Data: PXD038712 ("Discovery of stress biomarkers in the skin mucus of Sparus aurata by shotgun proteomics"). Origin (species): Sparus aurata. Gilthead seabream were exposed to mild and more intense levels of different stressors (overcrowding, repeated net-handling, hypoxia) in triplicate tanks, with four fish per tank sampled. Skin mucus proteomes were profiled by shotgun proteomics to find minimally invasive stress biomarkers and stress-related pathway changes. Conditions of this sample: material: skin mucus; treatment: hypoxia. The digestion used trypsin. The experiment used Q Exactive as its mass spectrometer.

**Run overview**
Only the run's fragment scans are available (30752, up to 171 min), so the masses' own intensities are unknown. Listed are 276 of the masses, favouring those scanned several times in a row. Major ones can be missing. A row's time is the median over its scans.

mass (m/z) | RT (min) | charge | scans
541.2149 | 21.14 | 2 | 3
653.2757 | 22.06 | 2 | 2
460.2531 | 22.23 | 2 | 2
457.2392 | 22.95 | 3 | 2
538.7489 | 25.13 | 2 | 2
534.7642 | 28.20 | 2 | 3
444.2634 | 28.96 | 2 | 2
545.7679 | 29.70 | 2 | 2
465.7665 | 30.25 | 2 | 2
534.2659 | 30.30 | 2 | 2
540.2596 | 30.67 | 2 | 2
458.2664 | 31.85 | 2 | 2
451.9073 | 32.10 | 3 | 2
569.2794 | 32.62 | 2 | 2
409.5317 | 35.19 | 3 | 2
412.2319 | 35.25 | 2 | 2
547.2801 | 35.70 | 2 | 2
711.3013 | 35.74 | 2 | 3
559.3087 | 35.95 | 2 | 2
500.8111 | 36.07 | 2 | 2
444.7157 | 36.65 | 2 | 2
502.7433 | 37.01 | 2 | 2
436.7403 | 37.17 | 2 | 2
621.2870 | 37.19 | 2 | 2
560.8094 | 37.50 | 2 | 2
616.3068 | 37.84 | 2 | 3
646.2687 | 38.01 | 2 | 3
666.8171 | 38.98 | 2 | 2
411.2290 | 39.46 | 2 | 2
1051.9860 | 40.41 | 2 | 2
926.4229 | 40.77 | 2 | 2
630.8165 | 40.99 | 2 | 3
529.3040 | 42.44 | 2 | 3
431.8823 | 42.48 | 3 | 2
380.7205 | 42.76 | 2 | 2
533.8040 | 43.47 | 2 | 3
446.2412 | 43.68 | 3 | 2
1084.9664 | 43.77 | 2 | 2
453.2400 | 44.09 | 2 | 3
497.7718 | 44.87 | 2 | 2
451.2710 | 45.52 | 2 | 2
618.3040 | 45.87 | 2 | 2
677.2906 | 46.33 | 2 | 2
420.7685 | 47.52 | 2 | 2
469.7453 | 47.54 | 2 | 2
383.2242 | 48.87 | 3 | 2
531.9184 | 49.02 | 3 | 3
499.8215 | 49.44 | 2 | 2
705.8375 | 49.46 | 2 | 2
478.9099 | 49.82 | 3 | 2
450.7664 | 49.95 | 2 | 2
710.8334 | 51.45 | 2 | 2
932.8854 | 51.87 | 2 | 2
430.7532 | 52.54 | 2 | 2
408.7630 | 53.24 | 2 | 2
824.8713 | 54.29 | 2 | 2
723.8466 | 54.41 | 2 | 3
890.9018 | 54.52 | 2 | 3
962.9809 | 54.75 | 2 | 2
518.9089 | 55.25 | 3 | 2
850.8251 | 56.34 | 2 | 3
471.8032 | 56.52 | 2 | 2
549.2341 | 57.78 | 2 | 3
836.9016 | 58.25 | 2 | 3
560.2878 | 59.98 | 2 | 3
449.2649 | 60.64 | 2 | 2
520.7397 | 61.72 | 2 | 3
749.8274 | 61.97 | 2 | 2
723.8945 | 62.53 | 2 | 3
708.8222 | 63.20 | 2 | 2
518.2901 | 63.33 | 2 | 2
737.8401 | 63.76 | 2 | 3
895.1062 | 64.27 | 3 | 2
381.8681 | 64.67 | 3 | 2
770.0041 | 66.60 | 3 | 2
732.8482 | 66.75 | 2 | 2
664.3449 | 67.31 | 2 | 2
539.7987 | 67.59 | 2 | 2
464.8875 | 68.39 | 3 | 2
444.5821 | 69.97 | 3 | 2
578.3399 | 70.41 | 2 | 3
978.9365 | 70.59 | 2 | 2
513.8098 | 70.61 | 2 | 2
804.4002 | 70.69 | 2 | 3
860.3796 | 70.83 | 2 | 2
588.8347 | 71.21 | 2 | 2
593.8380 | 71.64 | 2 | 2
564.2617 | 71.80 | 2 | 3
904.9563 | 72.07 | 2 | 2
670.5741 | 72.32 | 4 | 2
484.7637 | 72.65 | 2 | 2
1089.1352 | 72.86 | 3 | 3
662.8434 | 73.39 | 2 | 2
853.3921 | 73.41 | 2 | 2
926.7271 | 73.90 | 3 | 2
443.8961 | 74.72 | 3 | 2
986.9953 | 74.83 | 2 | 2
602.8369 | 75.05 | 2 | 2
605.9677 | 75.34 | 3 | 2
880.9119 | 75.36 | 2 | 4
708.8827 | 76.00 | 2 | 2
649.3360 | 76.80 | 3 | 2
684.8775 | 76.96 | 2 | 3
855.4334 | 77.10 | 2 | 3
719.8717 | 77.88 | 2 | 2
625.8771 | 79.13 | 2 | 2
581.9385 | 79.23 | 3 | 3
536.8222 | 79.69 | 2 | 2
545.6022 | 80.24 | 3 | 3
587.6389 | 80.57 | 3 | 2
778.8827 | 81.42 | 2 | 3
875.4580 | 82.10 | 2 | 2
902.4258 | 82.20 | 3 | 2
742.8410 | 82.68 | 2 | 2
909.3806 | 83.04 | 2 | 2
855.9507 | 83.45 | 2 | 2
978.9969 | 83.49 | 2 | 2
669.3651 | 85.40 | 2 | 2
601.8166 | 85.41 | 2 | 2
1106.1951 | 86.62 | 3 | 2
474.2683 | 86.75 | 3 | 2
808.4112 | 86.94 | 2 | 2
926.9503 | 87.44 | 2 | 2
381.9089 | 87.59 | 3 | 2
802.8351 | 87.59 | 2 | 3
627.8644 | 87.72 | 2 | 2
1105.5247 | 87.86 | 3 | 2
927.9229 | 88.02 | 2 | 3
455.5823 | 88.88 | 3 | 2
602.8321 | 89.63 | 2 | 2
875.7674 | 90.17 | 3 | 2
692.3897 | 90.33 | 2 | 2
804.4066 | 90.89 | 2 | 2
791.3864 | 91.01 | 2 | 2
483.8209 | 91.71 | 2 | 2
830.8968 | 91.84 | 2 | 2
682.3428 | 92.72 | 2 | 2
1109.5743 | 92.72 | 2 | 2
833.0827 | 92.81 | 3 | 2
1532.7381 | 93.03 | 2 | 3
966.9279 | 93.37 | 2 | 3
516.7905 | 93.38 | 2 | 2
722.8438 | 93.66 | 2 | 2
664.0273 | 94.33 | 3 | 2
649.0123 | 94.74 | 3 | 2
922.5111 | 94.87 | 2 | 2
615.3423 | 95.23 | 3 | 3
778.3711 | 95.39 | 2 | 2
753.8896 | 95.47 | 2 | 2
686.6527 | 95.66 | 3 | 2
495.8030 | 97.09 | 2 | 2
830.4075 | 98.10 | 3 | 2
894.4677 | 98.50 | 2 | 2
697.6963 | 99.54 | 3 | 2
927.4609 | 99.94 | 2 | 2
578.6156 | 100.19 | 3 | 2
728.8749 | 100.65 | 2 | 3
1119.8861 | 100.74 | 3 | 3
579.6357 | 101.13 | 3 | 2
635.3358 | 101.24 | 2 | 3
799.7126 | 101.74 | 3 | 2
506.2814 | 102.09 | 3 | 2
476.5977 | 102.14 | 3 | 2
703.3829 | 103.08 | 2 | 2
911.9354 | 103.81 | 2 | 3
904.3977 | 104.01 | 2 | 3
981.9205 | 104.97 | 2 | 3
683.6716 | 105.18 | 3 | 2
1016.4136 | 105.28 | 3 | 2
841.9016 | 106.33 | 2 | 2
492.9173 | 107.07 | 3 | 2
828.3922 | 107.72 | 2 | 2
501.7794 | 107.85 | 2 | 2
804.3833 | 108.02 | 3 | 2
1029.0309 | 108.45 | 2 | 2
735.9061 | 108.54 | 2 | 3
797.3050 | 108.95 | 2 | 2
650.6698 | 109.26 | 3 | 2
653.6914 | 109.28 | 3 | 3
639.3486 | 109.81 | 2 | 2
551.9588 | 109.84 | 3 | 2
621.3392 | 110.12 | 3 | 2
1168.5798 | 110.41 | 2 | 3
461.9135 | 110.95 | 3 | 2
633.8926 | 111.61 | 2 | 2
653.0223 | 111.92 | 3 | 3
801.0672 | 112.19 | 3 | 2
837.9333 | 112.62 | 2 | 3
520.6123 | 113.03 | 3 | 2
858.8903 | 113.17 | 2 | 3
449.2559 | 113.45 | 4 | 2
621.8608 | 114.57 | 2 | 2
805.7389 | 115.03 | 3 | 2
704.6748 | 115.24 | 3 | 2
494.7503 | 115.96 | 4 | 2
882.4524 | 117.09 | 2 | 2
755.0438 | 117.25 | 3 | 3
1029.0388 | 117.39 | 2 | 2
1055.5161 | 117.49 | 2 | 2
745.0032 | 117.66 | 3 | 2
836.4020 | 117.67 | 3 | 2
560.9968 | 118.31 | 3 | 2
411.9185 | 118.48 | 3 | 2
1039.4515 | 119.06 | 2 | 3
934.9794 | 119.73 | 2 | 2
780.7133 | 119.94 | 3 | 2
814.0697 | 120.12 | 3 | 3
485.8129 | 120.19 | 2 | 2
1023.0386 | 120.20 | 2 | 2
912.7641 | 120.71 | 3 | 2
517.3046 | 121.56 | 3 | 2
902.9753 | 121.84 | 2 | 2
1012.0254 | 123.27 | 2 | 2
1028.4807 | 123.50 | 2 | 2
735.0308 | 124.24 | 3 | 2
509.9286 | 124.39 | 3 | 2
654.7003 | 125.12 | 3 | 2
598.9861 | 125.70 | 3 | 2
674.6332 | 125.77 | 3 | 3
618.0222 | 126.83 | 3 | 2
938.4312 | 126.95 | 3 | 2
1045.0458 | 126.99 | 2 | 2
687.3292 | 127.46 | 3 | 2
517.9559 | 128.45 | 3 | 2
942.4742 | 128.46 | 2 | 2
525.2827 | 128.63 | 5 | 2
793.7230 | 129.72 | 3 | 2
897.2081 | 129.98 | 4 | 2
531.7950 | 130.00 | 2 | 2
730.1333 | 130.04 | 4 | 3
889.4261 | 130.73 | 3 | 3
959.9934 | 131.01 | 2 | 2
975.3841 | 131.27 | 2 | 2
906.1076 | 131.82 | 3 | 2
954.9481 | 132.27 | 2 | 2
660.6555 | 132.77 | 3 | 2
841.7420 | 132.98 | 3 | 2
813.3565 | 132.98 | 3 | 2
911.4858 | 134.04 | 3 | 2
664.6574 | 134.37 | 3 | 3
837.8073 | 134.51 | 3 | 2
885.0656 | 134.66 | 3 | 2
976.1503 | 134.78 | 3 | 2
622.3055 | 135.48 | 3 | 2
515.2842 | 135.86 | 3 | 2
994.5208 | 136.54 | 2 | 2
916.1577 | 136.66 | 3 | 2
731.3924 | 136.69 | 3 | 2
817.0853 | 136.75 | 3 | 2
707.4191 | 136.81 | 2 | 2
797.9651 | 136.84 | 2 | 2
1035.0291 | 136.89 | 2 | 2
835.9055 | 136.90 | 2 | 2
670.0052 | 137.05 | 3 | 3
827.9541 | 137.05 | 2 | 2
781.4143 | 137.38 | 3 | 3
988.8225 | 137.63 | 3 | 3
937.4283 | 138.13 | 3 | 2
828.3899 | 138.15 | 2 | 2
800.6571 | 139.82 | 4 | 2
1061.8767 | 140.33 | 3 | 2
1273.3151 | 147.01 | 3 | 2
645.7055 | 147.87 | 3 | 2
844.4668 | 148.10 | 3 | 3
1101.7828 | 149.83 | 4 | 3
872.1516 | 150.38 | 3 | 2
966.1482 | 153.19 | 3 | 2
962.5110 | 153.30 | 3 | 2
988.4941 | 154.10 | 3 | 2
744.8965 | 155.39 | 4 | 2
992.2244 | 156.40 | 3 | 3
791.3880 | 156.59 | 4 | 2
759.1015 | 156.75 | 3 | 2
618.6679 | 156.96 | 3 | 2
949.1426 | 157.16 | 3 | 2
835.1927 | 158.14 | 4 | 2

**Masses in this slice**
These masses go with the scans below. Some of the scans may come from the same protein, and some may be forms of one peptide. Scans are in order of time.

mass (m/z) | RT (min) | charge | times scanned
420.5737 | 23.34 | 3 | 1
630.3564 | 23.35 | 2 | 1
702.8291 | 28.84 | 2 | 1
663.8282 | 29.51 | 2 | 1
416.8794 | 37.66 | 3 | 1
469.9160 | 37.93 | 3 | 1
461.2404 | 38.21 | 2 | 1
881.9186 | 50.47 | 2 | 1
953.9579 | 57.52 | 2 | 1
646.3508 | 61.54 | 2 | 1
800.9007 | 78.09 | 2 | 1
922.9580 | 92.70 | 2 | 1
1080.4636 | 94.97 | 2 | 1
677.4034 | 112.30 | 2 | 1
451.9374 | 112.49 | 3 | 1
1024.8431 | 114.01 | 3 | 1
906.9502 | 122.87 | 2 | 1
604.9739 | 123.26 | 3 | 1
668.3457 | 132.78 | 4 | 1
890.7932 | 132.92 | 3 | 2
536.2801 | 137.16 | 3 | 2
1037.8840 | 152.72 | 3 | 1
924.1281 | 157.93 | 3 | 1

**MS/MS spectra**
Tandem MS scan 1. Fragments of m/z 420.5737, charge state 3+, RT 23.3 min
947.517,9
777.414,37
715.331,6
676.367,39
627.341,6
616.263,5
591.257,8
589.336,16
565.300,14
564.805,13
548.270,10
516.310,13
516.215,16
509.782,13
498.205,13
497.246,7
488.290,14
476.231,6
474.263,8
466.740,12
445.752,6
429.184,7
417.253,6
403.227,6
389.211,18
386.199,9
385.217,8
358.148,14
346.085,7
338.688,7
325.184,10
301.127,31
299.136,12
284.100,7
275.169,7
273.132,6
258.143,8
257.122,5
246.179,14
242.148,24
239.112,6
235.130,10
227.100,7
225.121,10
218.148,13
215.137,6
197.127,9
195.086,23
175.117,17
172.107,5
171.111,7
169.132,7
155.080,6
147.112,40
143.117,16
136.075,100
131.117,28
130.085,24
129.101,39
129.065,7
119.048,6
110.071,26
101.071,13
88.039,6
Rank 1: IQAGLTSTANKR [99%]
From: Dynactin 3 (p22) (DCTN3, A0A671VMD5)
Fragment annotation: 101.07 imm(Q), 175.12 y1, 225.12 b2-NH3, 242.15 b2, 257.12 int. QAG, 338.69 y6^2+, 389.21 y7^2+, 417.25 y3, 445.75 y8^2+, 474.26 y9^2+, 488.29 y4, 509.78 y10^2+, 564.81 y11-H2O^2+, 565.30 y11-NH3^2+, 589.34 y5, 676.37 y6, 777.41 y7, 947.52 y9
Likely also present: GHYASPEIQQK/3 at m/z 419.88, with 147.11 y1, 195.09 b2, 275.17 y2, 358.15 b3, 403.23 y3, 429.18 b4, 516.22 b5, 516.31 y4

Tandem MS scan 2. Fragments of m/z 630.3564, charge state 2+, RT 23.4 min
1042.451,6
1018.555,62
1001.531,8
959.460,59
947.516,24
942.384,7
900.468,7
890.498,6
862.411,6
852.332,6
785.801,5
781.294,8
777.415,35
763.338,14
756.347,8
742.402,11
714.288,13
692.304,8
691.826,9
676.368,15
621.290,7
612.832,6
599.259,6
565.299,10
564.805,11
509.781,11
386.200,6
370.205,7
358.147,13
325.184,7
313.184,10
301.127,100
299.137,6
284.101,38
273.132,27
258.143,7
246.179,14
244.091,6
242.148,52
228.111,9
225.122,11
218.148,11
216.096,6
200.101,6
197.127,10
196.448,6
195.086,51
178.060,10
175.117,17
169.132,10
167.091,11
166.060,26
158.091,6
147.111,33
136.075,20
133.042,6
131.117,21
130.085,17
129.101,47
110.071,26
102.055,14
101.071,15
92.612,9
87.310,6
The same neutral mass as scan 1, at another charge and at about the same time. Recurring here: that scan's b2, y1, y6, y7, y9 and y10^2+.
Rank 1: IQAGLTSTANKR [99%]
From: Dynactin 3 (p22) (DCTN3, A0A671VMD5)
Fragment annotation: 101.07 imm(Q), 158.09 y1-NH3, 175.12 y1, 225.12 b2-NH3, 242.15 b2, 313.18 b3, 370.21 b4, 509.78 y10^2+, 564.81 y11-H2O^2+, 565.30 y11-NH3^2+, 676.37 y6, 777.42 y7, 890.50 y8, 947.52 y9, 1001.53 y10-NH3, 1018.56 y10

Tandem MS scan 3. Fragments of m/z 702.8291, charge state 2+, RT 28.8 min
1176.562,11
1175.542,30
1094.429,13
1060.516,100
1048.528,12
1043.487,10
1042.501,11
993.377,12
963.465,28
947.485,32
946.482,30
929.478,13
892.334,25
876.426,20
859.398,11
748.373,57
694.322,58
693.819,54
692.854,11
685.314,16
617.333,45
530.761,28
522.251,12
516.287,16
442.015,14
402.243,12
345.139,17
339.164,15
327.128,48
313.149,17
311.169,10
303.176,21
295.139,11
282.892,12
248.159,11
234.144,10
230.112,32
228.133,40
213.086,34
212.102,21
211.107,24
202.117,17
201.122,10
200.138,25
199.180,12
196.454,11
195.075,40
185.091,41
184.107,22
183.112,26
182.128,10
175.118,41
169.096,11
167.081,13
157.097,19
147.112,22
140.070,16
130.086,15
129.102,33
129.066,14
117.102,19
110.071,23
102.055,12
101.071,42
Rank 1: no reliable match

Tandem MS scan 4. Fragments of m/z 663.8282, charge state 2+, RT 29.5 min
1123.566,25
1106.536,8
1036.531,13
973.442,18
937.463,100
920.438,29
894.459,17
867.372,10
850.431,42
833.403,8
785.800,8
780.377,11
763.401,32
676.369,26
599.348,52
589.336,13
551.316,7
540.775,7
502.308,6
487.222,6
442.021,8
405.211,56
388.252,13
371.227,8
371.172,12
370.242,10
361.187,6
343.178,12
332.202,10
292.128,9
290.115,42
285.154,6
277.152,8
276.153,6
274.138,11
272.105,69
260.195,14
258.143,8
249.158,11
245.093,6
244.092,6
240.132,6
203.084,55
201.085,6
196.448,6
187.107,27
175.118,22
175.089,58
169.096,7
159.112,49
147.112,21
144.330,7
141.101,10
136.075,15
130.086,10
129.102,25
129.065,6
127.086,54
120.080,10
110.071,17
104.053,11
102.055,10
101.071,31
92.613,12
Rank 1: no reliable match

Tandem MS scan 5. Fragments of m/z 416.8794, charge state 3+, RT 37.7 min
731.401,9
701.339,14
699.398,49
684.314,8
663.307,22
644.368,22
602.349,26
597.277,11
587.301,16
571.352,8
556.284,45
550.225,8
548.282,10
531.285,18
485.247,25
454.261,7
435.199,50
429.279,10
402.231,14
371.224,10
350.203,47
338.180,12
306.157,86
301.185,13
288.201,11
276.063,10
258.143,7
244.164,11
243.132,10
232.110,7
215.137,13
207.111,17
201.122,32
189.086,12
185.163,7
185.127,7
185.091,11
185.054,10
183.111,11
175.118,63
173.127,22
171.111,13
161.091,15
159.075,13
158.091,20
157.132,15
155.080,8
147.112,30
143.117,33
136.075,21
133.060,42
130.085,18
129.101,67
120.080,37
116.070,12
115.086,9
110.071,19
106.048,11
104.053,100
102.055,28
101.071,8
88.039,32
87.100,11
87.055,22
Rank 1: KLETDNLEMR [99%]
From: Dynactin 3 (p22) (DCTN3, A0A671VMD5)
Fragment annotation: 87.06 imm(N), 88.04 imm(D), 102.06 imm(E), 104.05 imm(M), 158.09 y1-NH3, 175.12 y1, 306.16 y2, 371.22 b3, 435.20 y3, 454.26 b4-H2O, 548.28 y4, 587.30 b5, 684.31 b6-NH3, 701.34 b6

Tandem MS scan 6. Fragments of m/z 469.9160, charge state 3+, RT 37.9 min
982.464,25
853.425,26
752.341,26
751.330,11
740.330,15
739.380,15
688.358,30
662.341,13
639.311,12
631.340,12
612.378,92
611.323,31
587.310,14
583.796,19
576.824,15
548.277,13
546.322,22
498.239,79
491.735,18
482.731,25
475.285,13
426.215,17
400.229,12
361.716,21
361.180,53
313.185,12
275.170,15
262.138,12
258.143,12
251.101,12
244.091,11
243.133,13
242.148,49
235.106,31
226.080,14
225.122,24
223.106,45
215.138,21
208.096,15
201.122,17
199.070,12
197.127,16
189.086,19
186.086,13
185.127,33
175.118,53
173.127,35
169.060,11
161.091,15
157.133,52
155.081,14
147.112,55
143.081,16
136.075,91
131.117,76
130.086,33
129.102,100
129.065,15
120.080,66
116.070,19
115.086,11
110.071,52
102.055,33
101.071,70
Rank 1: LQALENQIHGER [99%]
From: Dynactin 3 (p22) (DCTN3, A0A671VMD5)
Fragment annotation: 101.07 imm(Q), 102.06 imm(E), 110.07 imm(H), 175.12 y1, 225.12 b2-NH3, 242.15 b2, 313.19 b3, 361.18 y3, 482.73 y8-H2O^2+, 491.74 y8^2+, 498.24 y4, 548.28 y9^2+, 583.80 y10^2+, 611.32 y5, 639.31 y11-NH3^2+, 739.38 y6, 853.43 y7, 982.46 y8

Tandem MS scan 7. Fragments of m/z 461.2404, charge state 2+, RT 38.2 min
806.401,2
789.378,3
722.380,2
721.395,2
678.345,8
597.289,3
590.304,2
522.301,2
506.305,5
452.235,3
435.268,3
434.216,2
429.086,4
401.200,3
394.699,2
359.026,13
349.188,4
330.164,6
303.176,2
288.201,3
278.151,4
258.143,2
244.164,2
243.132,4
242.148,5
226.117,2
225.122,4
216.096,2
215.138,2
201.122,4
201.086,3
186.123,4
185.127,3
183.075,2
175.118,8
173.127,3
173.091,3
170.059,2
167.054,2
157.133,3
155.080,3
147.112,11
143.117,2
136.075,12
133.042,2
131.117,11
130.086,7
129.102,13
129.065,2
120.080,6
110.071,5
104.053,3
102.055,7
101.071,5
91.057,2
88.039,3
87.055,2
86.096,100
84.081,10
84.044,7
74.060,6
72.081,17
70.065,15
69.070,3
Rank 1: QAAESFIR [75%]
From: Poly [ADP-ribose] polymerase (parp4, A0A671Z2W0), if the peptide is right
Fragment annotation: 84.04 imm(E-H2O), 86.10 imm(L/I), 101.07 a1, 102.06 imm(E), 120.08 imm(F), 175.12 y1, 183.08 b2-NH3, 288.20 y2, 435.27 y3, 452.24 parent-H2O^2+, 522.30 y4, 722.38 y6

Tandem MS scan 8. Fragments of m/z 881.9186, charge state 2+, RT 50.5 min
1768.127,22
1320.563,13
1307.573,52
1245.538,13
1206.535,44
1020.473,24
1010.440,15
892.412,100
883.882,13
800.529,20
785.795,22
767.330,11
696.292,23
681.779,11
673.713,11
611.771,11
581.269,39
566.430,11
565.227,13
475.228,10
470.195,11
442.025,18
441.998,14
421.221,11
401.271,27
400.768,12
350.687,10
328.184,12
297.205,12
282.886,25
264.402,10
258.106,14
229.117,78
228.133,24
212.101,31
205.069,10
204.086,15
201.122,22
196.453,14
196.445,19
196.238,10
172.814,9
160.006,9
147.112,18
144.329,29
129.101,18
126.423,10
Rank 1: VEVQTGEQPVDMSTSR [99%]
From: GATA-type domain-containing protein (LOC115572924, A0A671WUK5)
Fragment annotation: 201.12 a2, 228.13 int. VQ, 229.12 b2, 258.11 int. EQ, 328.18 b3, 581.27 y5, 696.29 y6, 892.41 y8, 1020.47 y9, 1206.54 y11, 1307.57 y12

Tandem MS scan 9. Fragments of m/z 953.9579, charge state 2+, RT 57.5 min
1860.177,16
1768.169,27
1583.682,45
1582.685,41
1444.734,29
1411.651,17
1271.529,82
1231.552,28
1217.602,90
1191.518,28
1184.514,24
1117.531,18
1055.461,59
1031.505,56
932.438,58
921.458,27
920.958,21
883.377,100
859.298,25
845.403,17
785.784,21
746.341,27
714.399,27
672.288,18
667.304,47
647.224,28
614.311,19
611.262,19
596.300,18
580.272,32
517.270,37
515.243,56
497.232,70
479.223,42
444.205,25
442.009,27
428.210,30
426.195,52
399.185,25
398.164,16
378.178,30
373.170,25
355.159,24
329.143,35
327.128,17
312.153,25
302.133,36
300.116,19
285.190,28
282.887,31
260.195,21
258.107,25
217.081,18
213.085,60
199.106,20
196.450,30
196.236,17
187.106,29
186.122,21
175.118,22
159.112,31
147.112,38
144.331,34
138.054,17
Rank 1: GSSSGSGGISVVSVNDSPASR [90%]
From: GATA-type domain-containing protein (LOC115572924, A0A671WUK5)
Fragment annotation: 175.12 y1, 517.27 y5, 672.29 b9-H2O, 746.34 y7, 845.40 y8, 932.44 y9, 1031.51 y10, 1217.60 y12, 1444.73 y15

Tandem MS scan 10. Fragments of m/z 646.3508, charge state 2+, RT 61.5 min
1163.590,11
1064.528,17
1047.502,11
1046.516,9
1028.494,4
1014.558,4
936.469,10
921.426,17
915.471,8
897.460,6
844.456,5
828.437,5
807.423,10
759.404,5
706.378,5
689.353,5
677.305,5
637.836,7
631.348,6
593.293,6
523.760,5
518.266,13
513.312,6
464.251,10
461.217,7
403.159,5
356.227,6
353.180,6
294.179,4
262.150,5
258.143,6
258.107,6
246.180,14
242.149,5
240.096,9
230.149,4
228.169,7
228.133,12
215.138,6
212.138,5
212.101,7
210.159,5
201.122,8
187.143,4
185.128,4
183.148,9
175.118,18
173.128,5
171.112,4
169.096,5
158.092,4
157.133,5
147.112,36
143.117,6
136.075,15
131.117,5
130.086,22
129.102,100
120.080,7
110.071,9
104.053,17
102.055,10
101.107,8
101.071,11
Rank 1: KVQETLESMVK [99%]
From: 5'-nucleotidase (NT5C3B, A0A671XPD1)
Fragment annotation: 101.07 imm(Q), 101.11 a1, 102.06 imm(E), 104.05 imm(M), 129.10 y1-H2O, 130.09 y1-NH3, 147.11 y1, 210.16 b2-H2O, 228.17 b2, 246.18 y2, 356.23 b3, 464.25 y4, 523.76 b9^2+, 593.29 y5, 637.84 parent-NH3^2+, 689.35 y6-NH3, 706.38 y6, 807.42 y7, 828.44 b7, 897.46 b8-H2O, 915.47 b8, 936.47 y8, 1028.49 b9-H2O, 1046.52 b9, 1047.50 y9-NH3, 1064.53 y9, 1163.59 y10

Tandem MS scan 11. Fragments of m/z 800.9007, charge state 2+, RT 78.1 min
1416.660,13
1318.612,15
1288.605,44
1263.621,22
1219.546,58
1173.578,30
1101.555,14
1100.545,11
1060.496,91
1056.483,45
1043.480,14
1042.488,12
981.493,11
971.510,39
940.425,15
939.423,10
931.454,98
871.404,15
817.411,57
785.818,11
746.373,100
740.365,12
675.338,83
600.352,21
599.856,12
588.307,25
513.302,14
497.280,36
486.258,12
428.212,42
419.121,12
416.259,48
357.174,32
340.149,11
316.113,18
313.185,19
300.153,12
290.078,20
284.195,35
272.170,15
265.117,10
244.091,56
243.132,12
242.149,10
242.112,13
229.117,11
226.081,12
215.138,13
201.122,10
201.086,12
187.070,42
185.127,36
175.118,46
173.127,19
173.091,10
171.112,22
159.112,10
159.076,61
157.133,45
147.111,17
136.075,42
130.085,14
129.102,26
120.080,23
Rank 1: ALQDLENAASGDAAVR [99%]
From: Regulation of nuclear pre-mRNA domain containing 1B (RPRD1B, A0A671TKP3)
Fragment annotation: 157.13 a2, 159.08 int. AS, 171.11 int. AV, 175.12 y1, 185.13 b2, 201.12 int. DL-CO, 215.14 int. LE-CO, 229.12 int. DL, 242.15 int. LQ, 243.13 int. LE, 244.09 int. QD, 313.19 b3, 357.17 int. LQD, 416.26 y4, 428.21 b4, 588.31 y6, 675.34 y7, 746.37 y8, 817.41 y9, 931.45 y10, 1042.49 y11-H2O, 1060.50 y11, 1173.58 y12, 1288.61 y13, 1416.66 y14
Likely also present: DAETSVEC(+57.02)EIYEPEAAEAQKK/3 at m/z 799.70, with 147.11 y1, 187.07 b2, 316.11 b3, 971.51 y9, 1100.55 y10, 1263.62 y11

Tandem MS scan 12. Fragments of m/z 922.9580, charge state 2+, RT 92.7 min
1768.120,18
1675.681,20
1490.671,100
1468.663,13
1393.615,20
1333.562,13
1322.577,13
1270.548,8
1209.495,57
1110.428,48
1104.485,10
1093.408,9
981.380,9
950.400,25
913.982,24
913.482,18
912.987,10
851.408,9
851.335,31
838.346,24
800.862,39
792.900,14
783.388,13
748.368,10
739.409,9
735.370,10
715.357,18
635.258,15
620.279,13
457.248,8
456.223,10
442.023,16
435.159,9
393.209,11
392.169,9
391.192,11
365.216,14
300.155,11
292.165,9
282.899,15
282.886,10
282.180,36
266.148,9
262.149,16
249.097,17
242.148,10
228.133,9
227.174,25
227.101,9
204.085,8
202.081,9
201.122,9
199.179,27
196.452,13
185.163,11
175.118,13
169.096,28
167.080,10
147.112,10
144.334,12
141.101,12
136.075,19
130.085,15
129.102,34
Rank 1: LLQPAIVC(+57.02)VSEEDESR [99%]
From: mitogen-activated protein kinase kinase kinase (MAP3K6, A0A671XJC7)
Fragment annotation: 141.10 int. PA-CO, 169.10 int. PA, 175.12 y1, 199.18 a2, 227.17 b2, 242.15 int. LQ, 262.15 y2, 282.18 int. PAI, 391.19 y3, 635.26 y5, 800.86 y14-H2O^2+, 851.34 y7, 950.40 y8, 1093.41 y9-NH3, 1110.43 y9, 1209.50 y10, 1322.58 y11, 1393.62 y12, 1490.67 y13

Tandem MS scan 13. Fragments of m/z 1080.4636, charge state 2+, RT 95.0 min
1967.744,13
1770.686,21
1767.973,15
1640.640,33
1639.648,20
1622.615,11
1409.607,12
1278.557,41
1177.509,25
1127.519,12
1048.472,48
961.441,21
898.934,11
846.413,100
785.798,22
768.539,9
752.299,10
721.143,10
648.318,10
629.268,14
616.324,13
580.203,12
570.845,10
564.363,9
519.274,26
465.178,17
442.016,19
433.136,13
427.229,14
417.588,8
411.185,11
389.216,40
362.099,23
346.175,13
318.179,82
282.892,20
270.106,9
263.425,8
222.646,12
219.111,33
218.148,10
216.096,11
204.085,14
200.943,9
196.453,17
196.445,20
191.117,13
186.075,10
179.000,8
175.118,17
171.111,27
Rank 1: unidentified

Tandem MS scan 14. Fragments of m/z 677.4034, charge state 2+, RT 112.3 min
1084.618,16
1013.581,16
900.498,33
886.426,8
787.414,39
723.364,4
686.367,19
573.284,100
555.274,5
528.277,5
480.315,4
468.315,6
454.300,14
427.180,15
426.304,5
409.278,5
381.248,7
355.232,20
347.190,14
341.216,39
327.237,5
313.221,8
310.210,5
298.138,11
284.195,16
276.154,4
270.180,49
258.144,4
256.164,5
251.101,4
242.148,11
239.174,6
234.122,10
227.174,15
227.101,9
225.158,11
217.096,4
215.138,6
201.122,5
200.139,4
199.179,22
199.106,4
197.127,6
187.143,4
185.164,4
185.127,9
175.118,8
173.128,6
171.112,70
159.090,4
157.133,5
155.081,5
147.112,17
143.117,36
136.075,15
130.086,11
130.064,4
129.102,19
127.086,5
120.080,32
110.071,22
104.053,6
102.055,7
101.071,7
Rank 1: AVVALLTIPEAEK [99%]
From: Cullin-associated and neddylation-dissociated 1 (CAND1, A0A671W972)
Fragment annotation: 102.06 imm(E), 129.10 y1-H2O, 130.09 y1-NH3, 143.12 a2, 147.11 y1, 157.13 int. AL-CO, 171.11 b2, 185.13 int. AL, 187.14 int. LT-CO, 197.13 int. LT-H2O, 199.11 int. PE-CO, 199.18 int. LL-CO, 215.14 int. LT, 227.10 int. PE, 227.17 int. LL, 258.14 y2-H2O, 270.18 b3, 276.15 y2, 284.20 int. VAL, 298.14 int. PEA, 313.22 a4, 341.22 b4, 347.19 y3, 426.30 a5, 427.18 int. PEAE, 454.30 b5, 555.27 y5-H2O, 573.28 y5, 686.37 y6, 787.41 y7, 900.50 y8, 1013.58 y9, 1084.62 y10

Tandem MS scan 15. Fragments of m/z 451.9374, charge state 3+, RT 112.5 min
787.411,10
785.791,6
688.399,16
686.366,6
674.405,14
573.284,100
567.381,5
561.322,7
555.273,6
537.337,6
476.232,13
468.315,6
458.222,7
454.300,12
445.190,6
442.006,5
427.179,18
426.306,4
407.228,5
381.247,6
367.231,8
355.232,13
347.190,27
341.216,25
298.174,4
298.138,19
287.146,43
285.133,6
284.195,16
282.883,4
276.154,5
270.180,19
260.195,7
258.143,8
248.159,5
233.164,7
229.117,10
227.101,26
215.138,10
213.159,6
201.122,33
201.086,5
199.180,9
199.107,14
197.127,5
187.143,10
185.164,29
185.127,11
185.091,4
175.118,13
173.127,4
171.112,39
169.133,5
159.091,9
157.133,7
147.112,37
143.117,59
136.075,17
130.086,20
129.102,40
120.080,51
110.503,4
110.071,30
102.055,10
Same neutral mass as scan 14, in a different charge state and at about the same time. Recurring here: scan 14's b4, b5, y1, y2, y3, y5, y6 and y7.
Rank 1: AVVALLTIPEAEK [99%]
From: Cullin-associated and neddylation-dissociated 1 (CAND1, A0A671W972)
Fragment annotation: 102.06 imm(E), 129.10 y1-H2O, 130.09 y1-NH3, 143.12 a2, 147.11 y1, 157.13 int. AL-CO, 171.11 b2, 185.13 int. AL, 187.14 int. LT-CO, 197.13 int. LT-H2O, 199.11 int. PE-CO, 201.09 int. EA, 215.14 int. LT, 227.10 int. PE, 258.14 y2-H2O, 270.18 b3, 276.15 y2, 284.20 int. VAL, 287.15 y5^2+, 298.14 int. PEA, 341.22 b4, 347.19 y3, 426.31 a5, 427.18 int. PEAE, 454.30 b5, 458.22 y4-H2O, 476.23 y4, 555.27 y5-H2O, 567.38 b6, 573.28 y5, 686.37 y6, 787.41 y7

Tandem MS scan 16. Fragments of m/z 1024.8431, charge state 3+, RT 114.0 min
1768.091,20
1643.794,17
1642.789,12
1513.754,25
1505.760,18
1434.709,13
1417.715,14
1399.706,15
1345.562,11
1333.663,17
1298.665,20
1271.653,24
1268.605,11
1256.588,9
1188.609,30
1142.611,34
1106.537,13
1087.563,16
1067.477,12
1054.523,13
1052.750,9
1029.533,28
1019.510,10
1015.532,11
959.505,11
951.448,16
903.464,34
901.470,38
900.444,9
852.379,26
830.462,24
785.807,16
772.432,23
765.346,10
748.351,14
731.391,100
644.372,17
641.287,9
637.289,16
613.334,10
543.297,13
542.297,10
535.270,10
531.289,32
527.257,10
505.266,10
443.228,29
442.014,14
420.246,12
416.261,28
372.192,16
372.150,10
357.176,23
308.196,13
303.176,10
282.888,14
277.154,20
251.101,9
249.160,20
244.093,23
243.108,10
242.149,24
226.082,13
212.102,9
Rank 1: IQNQDSTISTQTLENQELQEQLDLQR [99%]
From: Mitotic spindle assembly checkpoint protein MAD1 (MAD1L1, A0A671TQT7)
Fragment annotation: 242.15 b2, 303.18 y2, 357.18 int. LEN, 372.15 int. ENQ, 416.26 y3, 531.29 y4, 644.37 y5, 772.43 y6, 900.44 b8, 901.47 y7, 1029.53 y8, 1142.61 y9, 1271.65 y10, 1399.71 y11, 1513.75 y12, 1642.79 y13, 1643.79 y13 13C
Likely also present: LYLDQDLTQEVPVDSSVK/2 at m/z 1025.02, with 277.15 b2, 420.25 y4, 505.27 b4, 535.27 y5, 731.39 y7, 748.35 b6, 830.46 y8, 959.51 y9, 1087.56 y10, 1188.61 y11

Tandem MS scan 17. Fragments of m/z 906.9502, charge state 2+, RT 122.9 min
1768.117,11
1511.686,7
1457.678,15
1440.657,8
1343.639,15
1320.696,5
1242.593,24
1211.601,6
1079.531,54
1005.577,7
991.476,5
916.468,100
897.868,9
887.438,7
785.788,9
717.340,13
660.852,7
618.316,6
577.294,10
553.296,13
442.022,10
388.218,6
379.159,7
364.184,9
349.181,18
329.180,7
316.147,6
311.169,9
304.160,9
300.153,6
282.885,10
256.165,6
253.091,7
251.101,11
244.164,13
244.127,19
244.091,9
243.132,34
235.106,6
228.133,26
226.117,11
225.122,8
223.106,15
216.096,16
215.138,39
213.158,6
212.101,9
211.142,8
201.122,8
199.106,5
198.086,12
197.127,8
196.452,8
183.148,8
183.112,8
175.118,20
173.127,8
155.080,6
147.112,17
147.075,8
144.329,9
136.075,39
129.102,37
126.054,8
Rank 1: ELLNTYYPIEIDSSR [99%]
From: 5'-nucleotidase (NT5C3B, A0A671XPD1)
Fragment annotation: 136.08 imm(Y), 175.12 y1, 183.15 int. PI-CO, 198.09 int. NT-H2O, 211.14 int. PI, 215.14 a2, 216.10 int. NT, 225.12 b2-H2O, 228.13 int. LN, 243.13 b2, 311.17 int. LNT-H2O, 316.15 int. IDS, 329.18 int. LNT, 349.18 y3, 379.16 int. NTY, 553.30 b5-H2O, 577.29 y5, 717.34 b6-NH3, 916.47 y8, 1079.53 y9, 1242.59 y10, 1343.64 y11, 1440.66 y12-NH3, 1457.68 y12

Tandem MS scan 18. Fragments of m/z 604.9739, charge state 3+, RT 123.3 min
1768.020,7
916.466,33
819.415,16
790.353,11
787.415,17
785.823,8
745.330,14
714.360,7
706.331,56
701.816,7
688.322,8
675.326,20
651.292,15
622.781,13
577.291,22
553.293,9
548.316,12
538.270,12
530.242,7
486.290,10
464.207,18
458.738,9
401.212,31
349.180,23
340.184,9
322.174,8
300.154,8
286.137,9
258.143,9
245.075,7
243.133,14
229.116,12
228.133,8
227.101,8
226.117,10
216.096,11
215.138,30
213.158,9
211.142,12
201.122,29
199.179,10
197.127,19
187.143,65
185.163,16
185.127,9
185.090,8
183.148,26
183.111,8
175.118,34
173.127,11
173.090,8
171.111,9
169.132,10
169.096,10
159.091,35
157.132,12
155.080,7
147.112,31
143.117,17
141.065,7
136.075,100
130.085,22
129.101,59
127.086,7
The same neutral mass as scan 17, in a different charge state and at about the same time. Shared peaks include scan 17's b2, y1, y3, y5 and y8.
Rank 1: ELLNTYYPIEIDSSR [99%]
From: 5'-nucleotidase (NT5C3B, A0A671XPD1)
Fragment annotation: 136.08 imm(Y), 175.12 y1, 215.14 a2, 243.13 b2, 322.17 int. PIE-H2O, 340.18 int. PIE, 349.18 y3, 458.74 y8^2+, 464.21 y4, 553.29 b5-H2O, 577.29 y5, 688.32 y6-H2O, 706.33 y6, 819.42 y7, 916.47 y8
Likely also present: TIEDAIAVLSTGPEDLDHHPER/4 at m/z 604.55, with 401.21 y3, 530.24 b5, 538.27 y4, 675.33 y5, 714.36 b7, 790.35 y6

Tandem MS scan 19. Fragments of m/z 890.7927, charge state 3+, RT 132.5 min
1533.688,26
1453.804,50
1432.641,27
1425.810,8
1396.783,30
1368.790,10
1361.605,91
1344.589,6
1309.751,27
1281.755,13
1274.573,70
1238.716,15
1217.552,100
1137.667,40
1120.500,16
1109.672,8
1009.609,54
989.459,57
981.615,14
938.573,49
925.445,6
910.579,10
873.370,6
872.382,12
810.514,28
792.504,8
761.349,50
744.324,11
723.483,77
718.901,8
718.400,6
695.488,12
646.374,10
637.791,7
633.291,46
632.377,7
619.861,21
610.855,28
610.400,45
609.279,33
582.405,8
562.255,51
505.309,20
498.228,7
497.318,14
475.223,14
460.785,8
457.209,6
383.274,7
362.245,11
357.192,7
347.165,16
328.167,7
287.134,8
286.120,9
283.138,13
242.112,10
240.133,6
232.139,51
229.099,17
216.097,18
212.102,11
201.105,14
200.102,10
Rank 1: RLLNLLSQAQTASGPMVEQASQDGR [99%]
From: Apolipoprotein A-II (apoa2, A0A671WM58)
Fragment annotation: 200.10 int. QA, 201.11 int. PM-CO, 216.10 int. SQ, 229.10 int. PM, 232.14 y2, 242.11 int. SGP, 286.12 int. GPM, 287.13 int. SQA, 328.17 int. PMV, 347.17 y3, 362.25 b6^2+, 383.27 b3, 457.21 y4-H2O, 460.79 b8-H2O^2+, 475.22 y4, 497.32 b4, 505.31 b9^2+, 562.26 y5, 582.41 a5, 609.28 y11^2+, 610.40 b5, 610.86 b11-H2O^2+, 619.86 b11^2+, 633.29 y6, 637.79 y12^2+, 646.37 b12-H2O^2+, 695.49 a6, 718.40 b14-H2O^2+, 718.90 b14-H2O^2+ 13C, 723.48 b6, 744.32 y7-NH3, 761.35 y7, 792.50 b7-H2O, 810.51 b7, 872.38 y8-H2O, 873.37 y8-NH3, 910.58 a8, 938.57 b8, 981.62 a9, 989.46 y9, 1009.61 b9, 1109.67 a10, 1120.50 y10, 1137.67 b10, 1217.55 y11, 1238.72 b11, 1274.57 y12, 1281.76 a12, 1309.75 b12, 1344.59 y13-NH3, 1361.61 y13, 1368.79 a13, 1396.78 b13, 1425.81 a14, 1432.64 y14, 1453.80 b14, 1533.69 y15

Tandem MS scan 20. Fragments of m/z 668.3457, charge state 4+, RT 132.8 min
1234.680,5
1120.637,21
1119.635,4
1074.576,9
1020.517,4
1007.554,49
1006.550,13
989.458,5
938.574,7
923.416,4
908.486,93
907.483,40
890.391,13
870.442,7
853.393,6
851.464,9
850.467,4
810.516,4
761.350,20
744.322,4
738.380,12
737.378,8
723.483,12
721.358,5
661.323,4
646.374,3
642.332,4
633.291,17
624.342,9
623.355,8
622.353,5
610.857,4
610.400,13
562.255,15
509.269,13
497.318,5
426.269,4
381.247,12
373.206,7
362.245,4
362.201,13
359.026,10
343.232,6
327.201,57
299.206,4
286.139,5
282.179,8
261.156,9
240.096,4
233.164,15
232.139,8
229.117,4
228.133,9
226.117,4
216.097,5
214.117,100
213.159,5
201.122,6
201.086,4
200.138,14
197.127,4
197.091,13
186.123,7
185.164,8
The same neutral mass as scan 19, at another charge and at about the same time. The peaks in common include scan 19's b6^2+, b7, b8, y2, y5, y6, y7 and y9.
Rank 1: RLLNLLSQAQTASGPMVEQASQDGR [90%]
From: Apolipoprotein A-II (apoa2, A0A671WM58)
Fragment annotation: 232.14 y2, 362.25 b6^2+, 497.32 b4, 562.26 y5, 610.40 b5, 610.86 b11-H2O^2+, 633.29 y6, 646.37 b12-H2O^2+, 723.48 b6, 744.32 y7-NH3, 761.35 y7, 810.52 b7, 890.39 y8, 938.57 b8, 989.46 y9, 1120.64 b10-NH3

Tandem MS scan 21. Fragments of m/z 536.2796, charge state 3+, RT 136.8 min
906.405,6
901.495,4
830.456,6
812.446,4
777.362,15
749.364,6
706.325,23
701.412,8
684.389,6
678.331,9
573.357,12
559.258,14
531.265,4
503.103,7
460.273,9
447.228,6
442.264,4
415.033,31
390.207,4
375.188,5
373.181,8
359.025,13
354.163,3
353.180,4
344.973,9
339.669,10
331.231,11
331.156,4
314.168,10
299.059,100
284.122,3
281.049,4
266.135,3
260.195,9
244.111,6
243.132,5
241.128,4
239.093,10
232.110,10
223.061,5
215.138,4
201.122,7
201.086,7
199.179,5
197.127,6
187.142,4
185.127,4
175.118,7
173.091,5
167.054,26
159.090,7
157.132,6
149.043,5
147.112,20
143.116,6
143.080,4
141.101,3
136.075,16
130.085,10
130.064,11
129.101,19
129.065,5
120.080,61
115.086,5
Rank 1: TRDWFAEQLEALK [99%]
From: Apolipoprotein C-I (A0A2R2UL18)
Fragment annotation: 120.08 imm(F), 129.10 y1-H2O, 130.09 y1-NH3, 147.11 y1, 159.09 imm(W), 241.13 b2-NH3, 260.20 y2, 314.17 int. LEA, 331.23 y3, 373.18 b3, 442.26 y4-H2O, 460.27 y4, 531.27 a4, 559.26 b4, 573.36 y5, 678.33 a5, 684.39 y6-NH3, 701.41 y6, 706.33 b5, 749.36 a6, 777.36 b6, 812.45 y7-H2O, 830.46 y7, 901.50 y8, 906.41 b7

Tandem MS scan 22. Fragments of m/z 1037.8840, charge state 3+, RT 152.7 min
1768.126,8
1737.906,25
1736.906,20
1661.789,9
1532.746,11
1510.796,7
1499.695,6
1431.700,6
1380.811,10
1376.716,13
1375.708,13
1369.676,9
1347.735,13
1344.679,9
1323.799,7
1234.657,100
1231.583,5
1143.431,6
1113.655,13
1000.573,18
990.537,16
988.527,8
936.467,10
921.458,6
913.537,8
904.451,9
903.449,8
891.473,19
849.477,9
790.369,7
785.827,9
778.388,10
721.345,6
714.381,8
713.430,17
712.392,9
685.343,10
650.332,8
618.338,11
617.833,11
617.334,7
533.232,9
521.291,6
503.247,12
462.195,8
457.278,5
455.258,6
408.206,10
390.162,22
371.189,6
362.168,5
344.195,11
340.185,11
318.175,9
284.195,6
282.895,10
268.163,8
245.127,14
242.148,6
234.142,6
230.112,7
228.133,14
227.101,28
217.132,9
Rank 1: SAASYALGSIAVGNLPEYLPFVLQEISSSK [90%]
From: Cullin-associated and neddylation-dissociated 1 (CAND1, A0A671W972)
Fragment annotation: 228.13 int. AVG, 230.11 b3, 234.14 y2, 242.15 int. ALG, 284.20 int. IAV, 340.19 int. LPE, 344.20 int. PFV, 371.19 int. LQE, 390.16 int. PEY, 408.21 y4, 457.28 int. LPFV, 462.20 b5-H2O, 503.25 int. LPEY, 521.29 y5, 533.23 b6-H2O, 617.83 y11^2+, 618.34 y11^2+ 13C, 650.33 y6, 714.38 int. PFVLQE, 721.35 b8, 778.39 y7, 790.37 b9-H2O, 891.47 y8, 903.45 b10-H2O, 904.45 b10-H2O 13C, 921.46 b10, 990.54 y9, 1234.66 y11, 1347.74 y12, 1375.71 b15, 1376.72 b15 13C, 1510.80 y13, 1736.91 y15, 1737.91 y15 13C
Likely also present: GFPLETSLDEIQEWLNGK/2 at m/z 1038.52, with 318.18 y3, 617.33 y5, 1231.58 y10, 1431.70 y12, 1532.75 y13, 1661.79 y14

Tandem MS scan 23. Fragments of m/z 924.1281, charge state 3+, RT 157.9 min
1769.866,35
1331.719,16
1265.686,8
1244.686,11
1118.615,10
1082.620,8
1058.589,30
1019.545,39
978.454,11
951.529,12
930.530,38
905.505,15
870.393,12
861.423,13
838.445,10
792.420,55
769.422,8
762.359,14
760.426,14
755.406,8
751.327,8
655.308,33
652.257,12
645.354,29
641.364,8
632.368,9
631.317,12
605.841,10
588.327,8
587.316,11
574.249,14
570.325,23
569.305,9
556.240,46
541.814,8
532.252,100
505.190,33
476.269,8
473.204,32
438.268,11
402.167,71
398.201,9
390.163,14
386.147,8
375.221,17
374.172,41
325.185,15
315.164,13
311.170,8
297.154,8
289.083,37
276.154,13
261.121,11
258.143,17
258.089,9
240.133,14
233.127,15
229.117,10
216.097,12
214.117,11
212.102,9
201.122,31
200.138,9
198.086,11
Rank 1: (+42.01)-MDIATVNTLPYEDFVNIFGNVVEK [99%]
From: 2-oxo-4-hydroxy-4-carboxy-5-ureidoimidazoline decarboxylase (urad, A0A671TX04)
Fragment annotation: 198.09 int. NT-H2O, 214.12 int. VN, 216.10 int. NT, 229.12 int. DI, 233.13 int. PY-CO, 258.14 y2-H2O, 261.12 int. PY, 276.15 y2, 289.08 b2, 297.15 int. TVN-H2O, 315.16 int. TVN, 374.17 a3, 375.22 y3, 390.16 int. PYE, 402.17 b3, 473.20 b4, 505.19 int. PYED, 556.24 b5-H2O, 570.33 y5-H2O, 574.25 b5, 588.33 y5, 645.35 y6, 652.26 int. PYEDF, 655.31 b6-H2O, 751.33 int. PYEDFV, 792.42 y7, 870.39 b8-H2O, 905.51 y8, 1019.55 y9, 1118.62 y10, 1265.69 y11, 1769.87 y15
Likely also present: LSPAAFLSLPLTLLSSVQGLQSISGLR/3 at m/z 923.54, with 201.12 b2, 587.32 b6, 632.37 y6, 760.43 y7, 930.53 y9, 1058.59 y10, 1244.69 y12, 1331.72 y13

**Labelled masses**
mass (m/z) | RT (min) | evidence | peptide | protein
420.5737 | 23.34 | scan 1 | IQAGLTSTANKR | DCTN3
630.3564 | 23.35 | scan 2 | IQAGLTSTANKR | DCTN3
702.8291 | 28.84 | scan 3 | unlabelled | -
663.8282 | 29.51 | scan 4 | unlabelled | -
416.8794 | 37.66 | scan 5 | KLETDNLEMR | DCTN3
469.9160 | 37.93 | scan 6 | LQALENQIHGER | DCTN3
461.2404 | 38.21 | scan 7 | QAAESFIR (uncertain) | parp4, if the peptide is right
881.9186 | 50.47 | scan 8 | VEVQTGEQPVDMSTSR | GATA-type domain-containing protein (A0A671WUK5)
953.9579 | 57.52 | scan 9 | GSSSGSGGISVVSVNDSPASR | GATA-type domain-containing protein (A0A671WUK5)
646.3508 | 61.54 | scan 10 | KVQETLESMVK | NT5C3B
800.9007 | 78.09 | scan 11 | ALQDLENAASGDAAVR | RPRD1B
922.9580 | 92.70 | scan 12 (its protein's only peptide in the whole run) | LLQPAIVC(+57.02)VSEEDESR | MAP3K6 (rests on one peptide)
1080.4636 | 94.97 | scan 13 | unlabelled | -
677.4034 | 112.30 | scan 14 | AVVALLTIPEAEK | CAND1
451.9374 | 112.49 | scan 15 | AVVALLTIPEAEK | CAND1
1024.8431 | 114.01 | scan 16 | IQNQDSTISTQTLENQELQEQLDLQR | MAD1L1
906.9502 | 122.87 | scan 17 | ELLNTYYPIEIDSSR | NT5C3B
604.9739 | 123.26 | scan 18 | ELLNTYYPIEIDSSR | NT5C3B
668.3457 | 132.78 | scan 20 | RLLNLLSQAQTASGPMVEQASQDGR | apoa2
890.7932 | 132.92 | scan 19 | RLLNLLSQAQTASGPMVEQASQDGR | apoa2
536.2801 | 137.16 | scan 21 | TRDWFAEQLEALK | Apolipoprotein C-I (A0A2R2UL18)
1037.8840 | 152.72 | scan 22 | SAASYALGSIAVGNLPEYLPFVLQEISSSK | CAND1
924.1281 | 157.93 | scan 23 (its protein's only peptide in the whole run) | (+42.01)-MDIATVNTLPYEDFVNIFGNVVEK | urad (rests on one peptide)

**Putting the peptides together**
- Scans 1, 2, 5 and 6: 3 peptides of Dynactin 3 (p22) (DCTN3, A0A671VMD5). These scans cover residues 4-25 and 42-53 of its 187 residues.
- Scans 8 and 9: 2 peptides of GATA-type domain-containing protein (LOC115572924, A0A671WUK5). These scans cover residues 155-170 and 391-411 of its 736 residues.
- Scans 10, 17 and 18: 2 peptides of 5'-nucleotidase (NT5C3B, A0A671XPD1). These scans cover residues 24-34 and 83-97 of its 296 residues.
- Scans 14, 15 and 22: 2 peptides of Cullin-associated and neddylation-dissociated 1 (CAND1, A0A671W972). These scans cover residues 891-920 and 1195-1207 of its 1246 residues.